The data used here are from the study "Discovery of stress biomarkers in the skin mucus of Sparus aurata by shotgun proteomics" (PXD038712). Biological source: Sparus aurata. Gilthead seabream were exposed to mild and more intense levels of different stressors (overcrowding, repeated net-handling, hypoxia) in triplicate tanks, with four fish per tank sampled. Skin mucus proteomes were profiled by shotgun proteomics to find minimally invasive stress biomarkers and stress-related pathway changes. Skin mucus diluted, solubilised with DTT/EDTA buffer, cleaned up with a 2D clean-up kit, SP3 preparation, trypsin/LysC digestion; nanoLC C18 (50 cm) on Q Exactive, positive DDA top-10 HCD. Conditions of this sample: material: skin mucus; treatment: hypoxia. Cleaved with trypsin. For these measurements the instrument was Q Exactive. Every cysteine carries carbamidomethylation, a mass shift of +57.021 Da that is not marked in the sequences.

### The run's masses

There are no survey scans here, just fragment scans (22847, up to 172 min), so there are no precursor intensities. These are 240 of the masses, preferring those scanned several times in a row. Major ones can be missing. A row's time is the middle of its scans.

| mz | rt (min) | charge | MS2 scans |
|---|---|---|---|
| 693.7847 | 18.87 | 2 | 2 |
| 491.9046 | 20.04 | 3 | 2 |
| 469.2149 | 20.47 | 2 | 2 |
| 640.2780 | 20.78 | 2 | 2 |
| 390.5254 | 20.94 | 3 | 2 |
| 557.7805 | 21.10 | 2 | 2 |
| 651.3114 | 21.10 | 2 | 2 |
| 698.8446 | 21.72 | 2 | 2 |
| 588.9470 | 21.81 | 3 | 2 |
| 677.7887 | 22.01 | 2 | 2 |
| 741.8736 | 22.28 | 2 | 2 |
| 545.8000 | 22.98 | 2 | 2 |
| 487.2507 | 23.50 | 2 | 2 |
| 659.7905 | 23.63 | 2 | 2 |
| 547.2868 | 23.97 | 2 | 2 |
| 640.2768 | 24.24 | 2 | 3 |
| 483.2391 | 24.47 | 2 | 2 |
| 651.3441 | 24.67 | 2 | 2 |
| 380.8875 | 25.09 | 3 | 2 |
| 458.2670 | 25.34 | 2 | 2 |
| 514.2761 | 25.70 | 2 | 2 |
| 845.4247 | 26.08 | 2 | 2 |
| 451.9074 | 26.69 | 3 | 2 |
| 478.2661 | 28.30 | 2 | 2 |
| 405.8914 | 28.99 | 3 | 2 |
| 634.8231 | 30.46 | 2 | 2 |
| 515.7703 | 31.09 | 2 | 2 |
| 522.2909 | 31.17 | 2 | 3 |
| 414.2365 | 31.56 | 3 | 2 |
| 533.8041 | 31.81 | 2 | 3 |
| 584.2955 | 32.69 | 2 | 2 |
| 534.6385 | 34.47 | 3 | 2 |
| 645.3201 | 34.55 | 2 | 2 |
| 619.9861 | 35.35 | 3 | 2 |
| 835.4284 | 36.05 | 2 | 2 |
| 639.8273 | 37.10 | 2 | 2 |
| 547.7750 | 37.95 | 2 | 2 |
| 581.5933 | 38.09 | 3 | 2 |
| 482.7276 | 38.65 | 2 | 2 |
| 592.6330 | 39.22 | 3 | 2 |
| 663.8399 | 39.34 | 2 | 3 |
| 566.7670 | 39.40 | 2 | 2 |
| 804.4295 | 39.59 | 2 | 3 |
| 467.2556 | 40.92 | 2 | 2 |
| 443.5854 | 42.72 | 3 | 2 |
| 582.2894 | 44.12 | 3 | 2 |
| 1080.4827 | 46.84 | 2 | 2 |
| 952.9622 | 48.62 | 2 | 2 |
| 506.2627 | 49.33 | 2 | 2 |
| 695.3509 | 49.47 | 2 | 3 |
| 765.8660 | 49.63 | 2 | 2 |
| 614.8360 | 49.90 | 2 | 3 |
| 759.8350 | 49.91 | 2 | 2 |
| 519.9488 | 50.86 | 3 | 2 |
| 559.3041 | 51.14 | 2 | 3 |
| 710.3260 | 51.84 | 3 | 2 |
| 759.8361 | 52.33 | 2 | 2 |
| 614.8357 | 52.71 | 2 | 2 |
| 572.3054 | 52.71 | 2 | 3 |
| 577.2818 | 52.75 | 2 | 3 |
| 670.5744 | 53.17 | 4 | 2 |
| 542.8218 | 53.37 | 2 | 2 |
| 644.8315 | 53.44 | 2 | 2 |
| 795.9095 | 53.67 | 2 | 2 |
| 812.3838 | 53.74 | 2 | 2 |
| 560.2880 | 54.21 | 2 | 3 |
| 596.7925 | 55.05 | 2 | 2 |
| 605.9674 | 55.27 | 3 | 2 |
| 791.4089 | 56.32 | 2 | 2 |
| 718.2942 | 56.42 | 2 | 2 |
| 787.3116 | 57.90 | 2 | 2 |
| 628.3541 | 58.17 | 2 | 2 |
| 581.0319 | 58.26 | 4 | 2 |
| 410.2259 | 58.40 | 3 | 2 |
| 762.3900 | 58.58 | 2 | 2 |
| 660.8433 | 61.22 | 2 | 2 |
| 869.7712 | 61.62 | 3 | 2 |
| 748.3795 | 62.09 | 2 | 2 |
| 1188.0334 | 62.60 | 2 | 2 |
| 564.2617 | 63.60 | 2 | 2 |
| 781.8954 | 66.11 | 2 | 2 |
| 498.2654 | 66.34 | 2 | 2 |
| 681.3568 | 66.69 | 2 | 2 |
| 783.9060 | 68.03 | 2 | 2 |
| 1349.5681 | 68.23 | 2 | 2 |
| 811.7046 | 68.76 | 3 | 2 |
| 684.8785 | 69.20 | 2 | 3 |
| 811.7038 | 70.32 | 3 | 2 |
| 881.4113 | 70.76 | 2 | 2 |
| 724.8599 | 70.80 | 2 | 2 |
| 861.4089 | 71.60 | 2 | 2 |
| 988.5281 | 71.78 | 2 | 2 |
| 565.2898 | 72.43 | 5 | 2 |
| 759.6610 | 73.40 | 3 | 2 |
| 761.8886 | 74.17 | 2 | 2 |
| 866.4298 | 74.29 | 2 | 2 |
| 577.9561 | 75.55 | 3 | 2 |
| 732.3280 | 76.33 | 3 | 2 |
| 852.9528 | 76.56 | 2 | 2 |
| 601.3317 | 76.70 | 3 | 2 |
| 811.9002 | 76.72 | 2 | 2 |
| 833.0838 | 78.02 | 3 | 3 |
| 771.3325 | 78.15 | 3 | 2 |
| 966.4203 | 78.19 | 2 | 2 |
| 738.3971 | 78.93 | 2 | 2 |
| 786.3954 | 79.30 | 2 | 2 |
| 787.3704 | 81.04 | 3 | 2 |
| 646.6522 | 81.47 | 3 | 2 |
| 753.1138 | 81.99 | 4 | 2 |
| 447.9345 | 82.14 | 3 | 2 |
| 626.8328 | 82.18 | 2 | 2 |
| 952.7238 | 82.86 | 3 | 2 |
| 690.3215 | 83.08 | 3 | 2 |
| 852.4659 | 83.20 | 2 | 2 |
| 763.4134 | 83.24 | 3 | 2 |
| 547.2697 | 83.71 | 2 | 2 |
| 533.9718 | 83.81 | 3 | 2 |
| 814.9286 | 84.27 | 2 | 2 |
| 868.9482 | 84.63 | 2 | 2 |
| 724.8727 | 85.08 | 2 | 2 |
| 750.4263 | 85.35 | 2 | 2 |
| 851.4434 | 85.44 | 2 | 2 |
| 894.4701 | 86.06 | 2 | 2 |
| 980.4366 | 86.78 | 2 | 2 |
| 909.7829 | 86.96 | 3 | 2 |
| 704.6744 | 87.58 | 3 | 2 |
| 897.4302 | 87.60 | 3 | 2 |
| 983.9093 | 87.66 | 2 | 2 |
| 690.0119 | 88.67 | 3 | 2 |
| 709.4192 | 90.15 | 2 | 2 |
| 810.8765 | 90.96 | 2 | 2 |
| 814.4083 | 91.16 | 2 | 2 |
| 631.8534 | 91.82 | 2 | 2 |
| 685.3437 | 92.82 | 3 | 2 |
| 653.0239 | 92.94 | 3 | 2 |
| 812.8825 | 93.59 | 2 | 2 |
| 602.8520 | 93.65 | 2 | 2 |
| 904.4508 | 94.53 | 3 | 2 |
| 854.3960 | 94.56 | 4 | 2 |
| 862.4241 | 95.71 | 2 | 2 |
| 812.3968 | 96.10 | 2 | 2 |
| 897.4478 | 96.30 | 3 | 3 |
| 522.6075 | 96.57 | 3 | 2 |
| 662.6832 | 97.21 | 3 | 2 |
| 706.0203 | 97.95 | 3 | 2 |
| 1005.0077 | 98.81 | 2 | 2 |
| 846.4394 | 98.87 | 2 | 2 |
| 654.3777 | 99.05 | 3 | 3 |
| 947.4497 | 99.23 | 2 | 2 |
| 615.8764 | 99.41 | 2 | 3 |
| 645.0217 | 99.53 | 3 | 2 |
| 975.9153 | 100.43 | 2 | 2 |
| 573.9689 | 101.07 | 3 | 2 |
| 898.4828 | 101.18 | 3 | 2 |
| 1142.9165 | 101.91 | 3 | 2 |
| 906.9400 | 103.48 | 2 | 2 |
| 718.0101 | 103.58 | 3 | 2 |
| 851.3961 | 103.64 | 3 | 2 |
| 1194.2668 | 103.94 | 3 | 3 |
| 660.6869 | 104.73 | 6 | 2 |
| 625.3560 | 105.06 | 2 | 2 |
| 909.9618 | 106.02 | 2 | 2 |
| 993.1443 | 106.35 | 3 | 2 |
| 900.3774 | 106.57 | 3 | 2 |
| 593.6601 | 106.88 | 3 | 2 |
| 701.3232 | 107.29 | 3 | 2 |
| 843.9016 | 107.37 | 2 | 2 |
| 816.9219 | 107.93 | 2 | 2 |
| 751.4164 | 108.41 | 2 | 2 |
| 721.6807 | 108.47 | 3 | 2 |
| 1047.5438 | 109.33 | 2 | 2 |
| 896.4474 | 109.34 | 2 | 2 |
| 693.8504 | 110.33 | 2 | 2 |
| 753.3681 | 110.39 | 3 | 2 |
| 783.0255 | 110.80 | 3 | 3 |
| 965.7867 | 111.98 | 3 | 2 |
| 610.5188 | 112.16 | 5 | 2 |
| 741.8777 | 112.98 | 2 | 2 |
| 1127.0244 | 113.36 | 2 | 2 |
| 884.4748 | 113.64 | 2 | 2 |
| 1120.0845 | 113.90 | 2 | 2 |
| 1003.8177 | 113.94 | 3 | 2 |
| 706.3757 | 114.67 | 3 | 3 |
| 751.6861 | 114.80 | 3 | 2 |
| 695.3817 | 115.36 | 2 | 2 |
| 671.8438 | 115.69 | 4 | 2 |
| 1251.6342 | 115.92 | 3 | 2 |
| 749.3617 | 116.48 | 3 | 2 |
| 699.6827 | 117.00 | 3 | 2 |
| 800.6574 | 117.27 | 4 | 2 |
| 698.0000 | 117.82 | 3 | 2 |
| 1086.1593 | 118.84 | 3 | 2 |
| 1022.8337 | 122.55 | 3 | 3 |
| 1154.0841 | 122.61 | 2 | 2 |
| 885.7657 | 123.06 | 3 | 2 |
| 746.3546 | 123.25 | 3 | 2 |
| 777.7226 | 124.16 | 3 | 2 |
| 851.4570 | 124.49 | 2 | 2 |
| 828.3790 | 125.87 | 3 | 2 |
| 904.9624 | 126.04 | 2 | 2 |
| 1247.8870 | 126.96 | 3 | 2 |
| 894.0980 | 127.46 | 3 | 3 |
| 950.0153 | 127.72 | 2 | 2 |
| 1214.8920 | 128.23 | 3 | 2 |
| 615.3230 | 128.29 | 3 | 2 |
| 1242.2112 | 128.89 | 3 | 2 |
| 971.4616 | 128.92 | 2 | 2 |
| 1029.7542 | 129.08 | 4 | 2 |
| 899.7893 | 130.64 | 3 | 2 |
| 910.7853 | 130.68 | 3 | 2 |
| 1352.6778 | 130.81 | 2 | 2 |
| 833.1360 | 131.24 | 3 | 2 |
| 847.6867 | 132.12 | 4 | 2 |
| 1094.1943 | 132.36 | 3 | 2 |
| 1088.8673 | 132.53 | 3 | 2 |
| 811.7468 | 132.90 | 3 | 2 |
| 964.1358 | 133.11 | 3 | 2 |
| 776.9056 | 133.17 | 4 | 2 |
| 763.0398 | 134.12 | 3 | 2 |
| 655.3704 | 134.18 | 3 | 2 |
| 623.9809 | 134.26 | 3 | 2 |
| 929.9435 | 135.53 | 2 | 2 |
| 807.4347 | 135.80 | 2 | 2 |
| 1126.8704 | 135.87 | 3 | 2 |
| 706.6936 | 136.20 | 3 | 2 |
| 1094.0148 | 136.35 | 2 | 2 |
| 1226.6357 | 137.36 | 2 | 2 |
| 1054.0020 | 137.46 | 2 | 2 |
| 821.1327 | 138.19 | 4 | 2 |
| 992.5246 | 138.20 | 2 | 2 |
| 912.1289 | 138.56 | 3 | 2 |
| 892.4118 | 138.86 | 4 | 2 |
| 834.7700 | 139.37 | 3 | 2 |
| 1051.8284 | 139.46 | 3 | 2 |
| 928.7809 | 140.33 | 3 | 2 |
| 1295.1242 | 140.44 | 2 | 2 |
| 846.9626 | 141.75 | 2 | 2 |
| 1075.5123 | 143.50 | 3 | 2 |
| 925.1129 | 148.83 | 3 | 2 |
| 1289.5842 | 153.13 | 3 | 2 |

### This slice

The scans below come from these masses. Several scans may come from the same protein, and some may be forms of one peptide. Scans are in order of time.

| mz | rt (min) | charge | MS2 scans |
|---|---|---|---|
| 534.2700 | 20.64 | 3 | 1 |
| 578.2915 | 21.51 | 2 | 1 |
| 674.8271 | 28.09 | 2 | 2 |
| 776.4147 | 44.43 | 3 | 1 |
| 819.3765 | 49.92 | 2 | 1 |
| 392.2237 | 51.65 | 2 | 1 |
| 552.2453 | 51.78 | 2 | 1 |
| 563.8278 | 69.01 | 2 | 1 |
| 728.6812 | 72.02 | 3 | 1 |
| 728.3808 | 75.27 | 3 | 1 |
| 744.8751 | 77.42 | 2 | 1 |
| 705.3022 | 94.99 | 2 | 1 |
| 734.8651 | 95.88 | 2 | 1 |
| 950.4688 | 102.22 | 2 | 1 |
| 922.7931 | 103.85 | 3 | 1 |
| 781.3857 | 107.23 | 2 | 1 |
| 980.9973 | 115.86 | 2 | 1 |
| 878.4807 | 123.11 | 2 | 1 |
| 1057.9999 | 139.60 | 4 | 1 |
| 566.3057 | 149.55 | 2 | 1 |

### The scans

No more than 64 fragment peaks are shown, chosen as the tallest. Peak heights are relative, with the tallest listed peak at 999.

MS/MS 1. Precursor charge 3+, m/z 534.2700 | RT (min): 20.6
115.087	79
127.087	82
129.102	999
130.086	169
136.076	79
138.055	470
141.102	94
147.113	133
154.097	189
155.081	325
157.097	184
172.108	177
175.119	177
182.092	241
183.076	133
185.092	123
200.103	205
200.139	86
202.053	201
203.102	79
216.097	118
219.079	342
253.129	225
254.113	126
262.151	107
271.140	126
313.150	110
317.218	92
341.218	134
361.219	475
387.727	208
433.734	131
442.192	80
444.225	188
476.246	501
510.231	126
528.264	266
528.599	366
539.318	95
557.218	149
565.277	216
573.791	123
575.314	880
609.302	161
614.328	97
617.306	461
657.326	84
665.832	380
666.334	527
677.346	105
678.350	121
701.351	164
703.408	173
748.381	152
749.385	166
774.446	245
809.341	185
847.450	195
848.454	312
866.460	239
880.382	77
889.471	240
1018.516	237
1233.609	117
Explained peaks: 157.10 internal PS-CO, 172.11 a2, 175.12 y1, 182.09 b2-H2O, 183.08 b2-NH3, 185.09 internal PS, 200.10 b2, 200.14 internal AK, 216.10 internal SQ, 253.13 b3-H2O, 254.11 b3-NH3, 262.15 y2, 271.14 b3, 313.15 internal PSQ, 361.22 y3, 387.73 y7++, 442.19 internal PSQE, 444.23 y12+++, 476.25 y4, 528.26 prec-H2O+++, 528.60 prec-H2O+++ M+1, 557.22 internal PSQED, 565.28 b6-H2O, 573.79 y10++, 575.31 y5, 617.31 y11++, 657.33 y12-NH3++, 665.83 y12++, 666.33 y12++ M+1, 701.35 y13++, 703.41 y6, 774.45 y7, 809.34 b8-H2O, 880.38 b9-H2O, 889.47 y8, 1018.52 y9, 1233.61 y11
Proposed sequence: QAAPSQEDAKVDVSR
How sure: 99%
Protein: Aminoacyl tRNA synthetase complex interacting multifunctional protein 1a (AIMP1, A0A671WZG6)

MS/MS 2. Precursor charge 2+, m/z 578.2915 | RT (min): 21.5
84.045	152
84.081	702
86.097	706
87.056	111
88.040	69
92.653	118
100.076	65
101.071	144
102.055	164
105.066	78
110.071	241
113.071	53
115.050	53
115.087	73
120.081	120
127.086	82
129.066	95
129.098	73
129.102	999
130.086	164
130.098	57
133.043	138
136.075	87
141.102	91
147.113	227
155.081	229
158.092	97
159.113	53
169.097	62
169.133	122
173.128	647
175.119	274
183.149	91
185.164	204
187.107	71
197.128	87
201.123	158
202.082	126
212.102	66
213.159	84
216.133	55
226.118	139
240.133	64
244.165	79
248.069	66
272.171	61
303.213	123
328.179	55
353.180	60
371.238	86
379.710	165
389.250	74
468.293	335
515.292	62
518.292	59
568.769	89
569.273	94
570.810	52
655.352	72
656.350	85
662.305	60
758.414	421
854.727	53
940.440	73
Explained peaks: 84.05 immonium E-H2O, 86.10 immonium L/I, 87.06 immonium N, 88.04 immonium D, 102.06 immonium E, 110.07 immonium H, 158.09 y1-NH3, 175.12 y1, 202.08 b2, 328.18 y5++, 371.24 y3-H2O, 389.25 y3, 518.29 y4, 655.35 y5
Proposed sequence: SNADIHEITR
How sure: 98%
Protein: Annexin (LOC115571266, A0A671XDR7)

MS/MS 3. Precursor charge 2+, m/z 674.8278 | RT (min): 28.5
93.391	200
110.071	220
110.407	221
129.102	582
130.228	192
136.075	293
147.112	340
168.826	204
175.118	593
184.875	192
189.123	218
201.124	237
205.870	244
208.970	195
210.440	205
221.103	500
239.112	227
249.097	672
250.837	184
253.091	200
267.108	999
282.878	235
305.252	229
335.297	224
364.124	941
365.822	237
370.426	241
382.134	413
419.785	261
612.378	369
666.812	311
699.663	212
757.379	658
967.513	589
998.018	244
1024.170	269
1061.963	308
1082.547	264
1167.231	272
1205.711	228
Explained peaks: 110.07 immonium H, 129.10 y1-H2O, 147.11 y1, 239.11 a2, 249.10 b2-H2O, 267.11 b2, 364.12 b3-H2O, 382.13 b3, 757.38 y8, 967.51 y10, 1082.55 y11
Proposed sequence: EHDPIGDAVGNPK
How sure: 90%
Protein: Exportin-2 (CSE1L, A0A671U0K0)

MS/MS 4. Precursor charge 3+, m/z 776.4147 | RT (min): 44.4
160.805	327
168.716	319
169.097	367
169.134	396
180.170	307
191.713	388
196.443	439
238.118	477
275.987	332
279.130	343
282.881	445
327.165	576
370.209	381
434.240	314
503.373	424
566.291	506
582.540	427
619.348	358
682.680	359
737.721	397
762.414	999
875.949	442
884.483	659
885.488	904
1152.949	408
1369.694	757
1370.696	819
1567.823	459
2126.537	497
Explained peaks: 169.10 b2, 238.12 b3-H2O, 327.17 b4, 566.29 b7, 762.41 b9, 884.48 y9, 1369.69 y14, 1370.70 y14 M+1
Proposed sequence: APSAAPAPVPVPASETPSAADKPAK
How sure: 90%
Protein: Translation initiation factor eIF2B subunit delta (EIF2B4, A0A671V5J2)

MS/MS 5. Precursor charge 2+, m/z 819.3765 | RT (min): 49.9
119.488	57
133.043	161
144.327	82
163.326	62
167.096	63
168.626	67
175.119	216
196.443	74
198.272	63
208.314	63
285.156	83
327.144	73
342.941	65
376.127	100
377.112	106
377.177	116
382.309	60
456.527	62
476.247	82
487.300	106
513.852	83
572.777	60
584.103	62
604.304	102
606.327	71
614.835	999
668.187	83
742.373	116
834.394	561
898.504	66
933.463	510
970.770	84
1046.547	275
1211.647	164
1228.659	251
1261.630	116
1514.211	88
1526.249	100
Explained peaks: 133.04 immonium C(cam), 175.12 y1, 376.13 internal CSQ, 377.11 b3, 377.18 y3, 476.25 y4, 604.30 y5, 834.39 y7, 933.46 y8, 1046.55 y9, 1261.63 y11
Proposed sequence: TDCSQLVTEQVSDR
How sure: 99%
Protein: SUEL-type lectin domain-containing protein (LOC115584335, A0A671U3B8)

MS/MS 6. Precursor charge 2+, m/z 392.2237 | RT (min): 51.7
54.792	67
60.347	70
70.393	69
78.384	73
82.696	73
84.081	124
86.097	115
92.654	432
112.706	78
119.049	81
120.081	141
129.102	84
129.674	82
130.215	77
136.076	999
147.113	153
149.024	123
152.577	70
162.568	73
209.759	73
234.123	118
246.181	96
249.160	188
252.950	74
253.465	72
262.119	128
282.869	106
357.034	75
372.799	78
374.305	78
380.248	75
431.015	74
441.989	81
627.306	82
Explained peaks: none made
Proposed sequence: not identified

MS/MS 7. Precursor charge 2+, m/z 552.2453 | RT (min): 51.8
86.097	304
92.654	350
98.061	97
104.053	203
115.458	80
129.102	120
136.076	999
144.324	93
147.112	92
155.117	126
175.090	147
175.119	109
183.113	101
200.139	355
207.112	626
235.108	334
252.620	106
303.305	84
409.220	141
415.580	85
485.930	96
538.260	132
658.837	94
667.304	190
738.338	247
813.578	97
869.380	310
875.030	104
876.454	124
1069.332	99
Explained peaks: 104.05 immonium M, 136.08 immonium Y, 175.12 y1, 207.11 a2, 235.11 b2, 409.22 y3, 538.26 y4, 667.30 y5, 738.34 y6, 869.38 y7
Proposed sequence: YAMAEEFSR
How sure: 99%
Protein: Protein disulfide-isomerase (PDIA3, A0A671XUZ4)

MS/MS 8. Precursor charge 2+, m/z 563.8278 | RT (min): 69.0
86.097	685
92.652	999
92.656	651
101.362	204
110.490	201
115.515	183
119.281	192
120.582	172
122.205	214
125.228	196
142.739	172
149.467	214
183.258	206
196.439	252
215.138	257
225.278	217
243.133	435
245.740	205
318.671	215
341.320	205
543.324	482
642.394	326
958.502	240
Explained peaks: 86.10 immonium L/I, 215.14 a2, 243.13 b2, 543.32 y5, 642.39 y6
Proposed sequence: EILEVPVTAR
How sure: 90%
Protein: TBC1 domain family member 10A (TBC1D10A, A0A671UP66)

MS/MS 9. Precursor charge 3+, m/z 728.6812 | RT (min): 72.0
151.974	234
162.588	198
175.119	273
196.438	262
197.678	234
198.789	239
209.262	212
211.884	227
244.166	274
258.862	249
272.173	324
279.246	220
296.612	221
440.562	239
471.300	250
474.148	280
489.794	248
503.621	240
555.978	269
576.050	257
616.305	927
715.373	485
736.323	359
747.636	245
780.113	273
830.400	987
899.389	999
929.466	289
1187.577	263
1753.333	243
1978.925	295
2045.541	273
Explained peaks: 175.12 y1, 272.17 y2, 616.31 y6, 715.37 y7, 736.32 b7, 830.40 y8, 899.39 b8, 929.47 y9
Proposed sequence: HPDADSLYVEQVDVGEASPR
How sure: 90%
Protein: Aminoacyl tRNA synthetase complex interacting multifunctional protein 1a (AIMP1, A0A671WZG6)

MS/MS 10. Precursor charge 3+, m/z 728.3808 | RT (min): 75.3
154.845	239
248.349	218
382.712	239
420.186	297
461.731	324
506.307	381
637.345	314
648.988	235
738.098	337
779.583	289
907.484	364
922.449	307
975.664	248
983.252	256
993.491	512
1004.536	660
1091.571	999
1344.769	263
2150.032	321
Explained peaks: 420.19 internal YQQ, 461.73 b9++, 506.31 b5, 637.35 b6, 907.48 y7, 922.45 b9, 993.49 b10, 1004.54 y8, 1091.57 y9
Proposed sequence: LGHVVMGNNAVSPYQQVIEK
How sure: 90%
Protein: Eukaryotic translation initiation factor 3 subunit E (eif3ea, A0A671WFM6)

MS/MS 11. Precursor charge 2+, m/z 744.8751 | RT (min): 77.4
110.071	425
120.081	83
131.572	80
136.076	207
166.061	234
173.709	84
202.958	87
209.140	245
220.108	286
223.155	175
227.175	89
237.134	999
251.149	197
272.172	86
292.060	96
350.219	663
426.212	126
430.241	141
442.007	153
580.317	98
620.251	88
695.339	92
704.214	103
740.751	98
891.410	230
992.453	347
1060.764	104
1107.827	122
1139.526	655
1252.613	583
Explained peaks: 110.07 immonium H, 120.08 immonium F, 209.14 a2, 223.16 internal HL-CO, 237.13 b2, 251.15 internal HL, 272.17 y2, 350.22 b3, 580.32 b5-H2O, 695.34 y11++, 891.41 y7, 992.45 y8, 1139.53 y9, 1252.61 y10
Proposed sequence: VHLFTFPCSQPR
How sure: 99%
Protein: EMAP like 2 (EML2, A0A671WED7)

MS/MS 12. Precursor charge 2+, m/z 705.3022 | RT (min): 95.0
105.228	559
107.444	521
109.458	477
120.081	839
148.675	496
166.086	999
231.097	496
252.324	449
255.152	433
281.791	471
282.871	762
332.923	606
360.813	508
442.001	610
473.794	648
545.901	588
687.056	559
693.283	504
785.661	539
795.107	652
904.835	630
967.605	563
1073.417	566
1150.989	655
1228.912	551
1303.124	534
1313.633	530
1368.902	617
Explained peaks: 120.08 immonium F, 166.09 y1, 231.10 b2
Proposed sequence: TETPNWAGQDSGF
How sure: 60%
Protein: Eukaryotic translation initiation factor 3 subunit E (eif3ea, A0A671WFM6), if the peptide is right

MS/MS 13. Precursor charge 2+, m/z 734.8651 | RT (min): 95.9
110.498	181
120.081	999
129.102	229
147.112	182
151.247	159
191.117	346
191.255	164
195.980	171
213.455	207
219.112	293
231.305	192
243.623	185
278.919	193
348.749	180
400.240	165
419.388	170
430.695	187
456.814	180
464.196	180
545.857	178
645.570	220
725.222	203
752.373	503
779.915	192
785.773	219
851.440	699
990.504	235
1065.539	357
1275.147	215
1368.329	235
Explained peaks: 120.08 immonium F, 129.10 y1-H2O, 147.11 y1, 191.12 a2, 219.11 b2, 752.37 y6, 851.44 y7, 1065.54 y9
Proposed sequence: FAGQDVVFQCLGK
How sure: 90%
Protein: Kinesin family member 13B (KIF13B, A0A671XLT9)

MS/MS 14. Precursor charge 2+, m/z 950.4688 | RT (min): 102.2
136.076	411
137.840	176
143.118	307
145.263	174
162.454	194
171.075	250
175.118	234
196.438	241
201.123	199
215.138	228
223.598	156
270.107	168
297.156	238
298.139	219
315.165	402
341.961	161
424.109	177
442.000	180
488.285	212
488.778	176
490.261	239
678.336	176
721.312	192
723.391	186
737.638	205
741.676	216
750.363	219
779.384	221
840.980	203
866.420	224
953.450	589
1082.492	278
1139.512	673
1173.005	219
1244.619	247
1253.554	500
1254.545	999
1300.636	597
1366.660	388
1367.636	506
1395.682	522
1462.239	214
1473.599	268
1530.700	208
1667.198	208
Explained peaks: 136.08 immonium Y, 143.12 a2, 175.12 y1, 490.26 y4, 678.34 y6, 779.38 y7, 866.42 y8, 953.45 y9, 1082.49 y10, 1139.51 y11, 1253.55 y12
Proposed sequence: GLLSYLNGESSTSTSIDR
How sure: 99%
Protein: Parafibromin (CDC73, A0A671UM12)

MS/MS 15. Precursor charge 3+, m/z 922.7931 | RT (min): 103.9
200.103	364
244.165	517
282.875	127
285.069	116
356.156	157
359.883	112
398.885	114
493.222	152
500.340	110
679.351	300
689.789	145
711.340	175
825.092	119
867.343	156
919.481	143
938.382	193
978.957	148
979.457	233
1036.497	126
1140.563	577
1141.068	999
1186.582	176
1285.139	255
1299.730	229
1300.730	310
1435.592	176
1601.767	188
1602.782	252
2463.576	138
Explained peaks: 200.10 b2, 356.16 b4-H2O, 679.35 y6, 711.34 y13++, 978.96 y18++, 979.46 y18++ M+1, 1140.56 y21++, 1141.07 y21++ M+1, 1601.77 b16-NH3, 1602.78 b16-NH3 M+1
Proposed sequence: AQSSIPLLGYTVDDSARPTDGQATFR
How sure: 60%
Protein: FYVE, RhoGEF and PH domain containing 4a (fgd4a, A0A671U4V2), if the peptide is right
Probable second peptide in the scan: TGLQAAPADLCYAGPEDVACDVCTGR/3 at m/z 923.08, with 493.22 y4, 867.34 y7, 938.38 y8, 1435.59 y13

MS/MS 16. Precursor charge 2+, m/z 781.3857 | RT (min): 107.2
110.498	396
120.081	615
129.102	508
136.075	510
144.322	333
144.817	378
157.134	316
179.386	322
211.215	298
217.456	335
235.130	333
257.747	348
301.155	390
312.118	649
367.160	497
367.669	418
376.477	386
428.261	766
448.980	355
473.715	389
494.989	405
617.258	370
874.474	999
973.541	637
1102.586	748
Explained peaks: 120.08 immonium F, 301.16 a3, 312.12 b3-NH3, 428.26 y4, 874.47 y8, 973.54 y9, 1102.59 y10
Proposed sequence: QAEMEVGELFGPVR
How sure: 90%
Protein: EMAP like 2 (EML2, A0A671WED7)

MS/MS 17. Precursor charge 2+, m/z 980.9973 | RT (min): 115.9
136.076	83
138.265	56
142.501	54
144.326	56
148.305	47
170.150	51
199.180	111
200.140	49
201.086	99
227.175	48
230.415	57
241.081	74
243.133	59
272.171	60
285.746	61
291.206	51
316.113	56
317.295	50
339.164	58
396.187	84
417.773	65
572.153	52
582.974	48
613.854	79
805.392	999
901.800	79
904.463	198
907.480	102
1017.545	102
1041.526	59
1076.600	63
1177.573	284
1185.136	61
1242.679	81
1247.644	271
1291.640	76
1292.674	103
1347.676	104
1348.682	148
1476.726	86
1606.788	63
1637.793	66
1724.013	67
Explained peaks: 199.18 a2, 227.18 b2, 243.13 internal LE, 316.11 internal EEG, 805.39 y8, 904.46 y9, 1017.55 y10, 1177.57 y11, 1347.68 y13, 1348.68 y13 M+1, 1476.73 y14
Proposed sequence: LLEEEGICLVPGSGFGQR
How sure: 90%
Protein: alanine transaminase (B6A7X7)

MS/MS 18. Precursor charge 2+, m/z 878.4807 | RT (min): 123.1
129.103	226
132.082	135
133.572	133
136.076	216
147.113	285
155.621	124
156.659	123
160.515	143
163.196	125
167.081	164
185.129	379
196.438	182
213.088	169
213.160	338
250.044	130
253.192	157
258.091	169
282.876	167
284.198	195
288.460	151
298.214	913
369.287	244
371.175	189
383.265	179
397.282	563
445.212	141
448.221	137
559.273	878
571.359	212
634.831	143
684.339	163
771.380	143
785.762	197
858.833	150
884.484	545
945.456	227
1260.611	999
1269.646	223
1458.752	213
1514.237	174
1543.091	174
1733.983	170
Explained peaks: 129.10 y1-H2O, 147.11 y1, 185.13 b2, 213.09 internal PD, 213.16 internal IV, 298.21 b3, 369.29 a4, 397.28 b4, 445.21 internal PFAE, 559.27 y5, 945.46 y9, 1260.61 y12, 1458.75 y14
Proposed sequence: ALIVVPFAEGSIPDEAK
How sure: 90%
Protein: Serine and arginine rich splicing factor 11 (SRSF11, A0A671VQ05)

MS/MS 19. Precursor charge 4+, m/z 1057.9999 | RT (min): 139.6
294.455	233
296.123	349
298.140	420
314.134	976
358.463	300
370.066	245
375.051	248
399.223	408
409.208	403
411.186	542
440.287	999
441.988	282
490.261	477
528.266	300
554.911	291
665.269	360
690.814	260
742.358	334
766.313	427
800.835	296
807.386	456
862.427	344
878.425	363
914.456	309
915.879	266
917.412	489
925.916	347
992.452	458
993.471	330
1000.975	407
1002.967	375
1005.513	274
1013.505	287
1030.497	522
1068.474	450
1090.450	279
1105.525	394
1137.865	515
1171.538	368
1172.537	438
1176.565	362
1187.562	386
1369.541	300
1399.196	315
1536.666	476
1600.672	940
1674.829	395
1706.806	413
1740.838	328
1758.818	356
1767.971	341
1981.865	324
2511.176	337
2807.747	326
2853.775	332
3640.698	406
Explained peaks: 296.12 internal PDT-H2O, 314.13 internal PDT, 399.22 internal GLDI, 528.27 internal PDTLT, 665.27 y5, 766.31 y6, 800.84 y13++, 914.46 b9, 917.41 y15-NH3++, 925.92 y15++, 1068.47 y18++, 1105.53 y28+++, 1137.87 y29+++, 1171.54 y30+++, 1536.67 y13-CH4SO, 1600.67 y13
Proposed sequence: AAFPDTLTPIVQGHTDELWGLDIHPSM(ox)EQFVTCSQDR as its M+1 isotope
How sure: 55%
Protein: EMAP like 2 (EML2, A0A671WED7), if the peptide is right

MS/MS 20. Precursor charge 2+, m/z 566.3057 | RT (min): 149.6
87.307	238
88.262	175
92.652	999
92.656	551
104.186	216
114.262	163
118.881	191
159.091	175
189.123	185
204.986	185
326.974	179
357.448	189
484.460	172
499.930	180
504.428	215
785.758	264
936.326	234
Explained peaks: 159.09 immonium W, 189.12 y2
Proposed sequence: DTSILQWVVA
How sure: 60%
Protein: EMAP like 2 (EML2, A0A671WED7), if the peptide is right

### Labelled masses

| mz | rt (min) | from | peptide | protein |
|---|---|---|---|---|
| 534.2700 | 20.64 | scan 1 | QAAPSQEDAKVDVSR | AIMP1 |
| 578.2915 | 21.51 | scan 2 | SNADIHEITR | Annexin (A0A671XDR7) |
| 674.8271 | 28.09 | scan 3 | EHDPIGDAVGNPK | CSE1L |
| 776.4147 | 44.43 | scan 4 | APSAAPAPVPVPASETPSAADKPAK | EIF2B4 |
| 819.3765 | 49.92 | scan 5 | TDCSQLVTEQVSDR | SUEL-type lectin domain-containing protein (A0A671U3B8) |
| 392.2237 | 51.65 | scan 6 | unknown | - |
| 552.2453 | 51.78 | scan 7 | YAMAEEFSR | PDIA3 |
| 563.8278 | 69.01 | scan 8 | EILEVPVTAR | TBC1D10A |
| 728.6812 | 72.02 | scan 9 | HPDADSLYVEQVDVGEASPR | AIMP1 |
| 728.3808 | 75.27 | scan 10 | LGHVVMGNNAVSPYQQVIEK | eif3ea |
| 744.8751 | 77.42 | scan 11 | VHLFTFPCSQPR | EML2 |
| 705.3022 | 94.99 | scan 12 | TETPNWAGQDSGF (uncertain) | eif3ea, if the peptide is right |
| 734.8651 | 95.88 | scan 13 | FAGQDVVFQCLGK | KIF13B |
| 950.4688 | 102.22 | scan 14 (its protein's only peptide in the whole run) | GLLSYLNGESSTSTSIDR | CDC73 (rests on one peptide) |
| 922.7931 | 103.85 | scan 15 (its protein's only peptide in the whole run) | AQSSIPLLGYTVDDSARPTDGQATFR (uncertain) | fgd4a, if the peptide is right (rests on one peptide) |
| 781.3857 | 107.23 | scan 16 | QAEMEVGELFGPVR | EML2 |
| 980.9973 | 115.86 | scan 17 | LLEEEGICLVPGSGFGQR | alanine transaminase (B6A7X7) |
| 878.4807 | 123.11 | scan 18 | ALIVVPFAEGSIPDEAK | SRSF11 |
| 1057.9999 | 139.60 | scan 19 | AAFPDTLTPIVQGHTDELWGLDIHPSM(ox)EQFVTCSQDR as its M+1 isotope (uncertain) | EML2, if the peptide is right |
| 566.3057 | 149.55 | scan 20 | DTSILQWVVA (uncertain) | EML2, if the peptide is right |

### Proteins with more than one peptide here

- Scans 1 and 9: 2 peptides of Aminoacyl tRNA synthetase complex interacting multifunctional protein 1a (AIMP1, A0A671WZG6). These scans cover residues 160-174 and 188-207 of its 332 residues.
- Scans 11 and 16: 2 peptides of EMAP like 2 (EML2, A0A671WED7). These scans cover residues 478-491 and 747-758 of its 799 residues. Scans 19 and 20 may belong here too.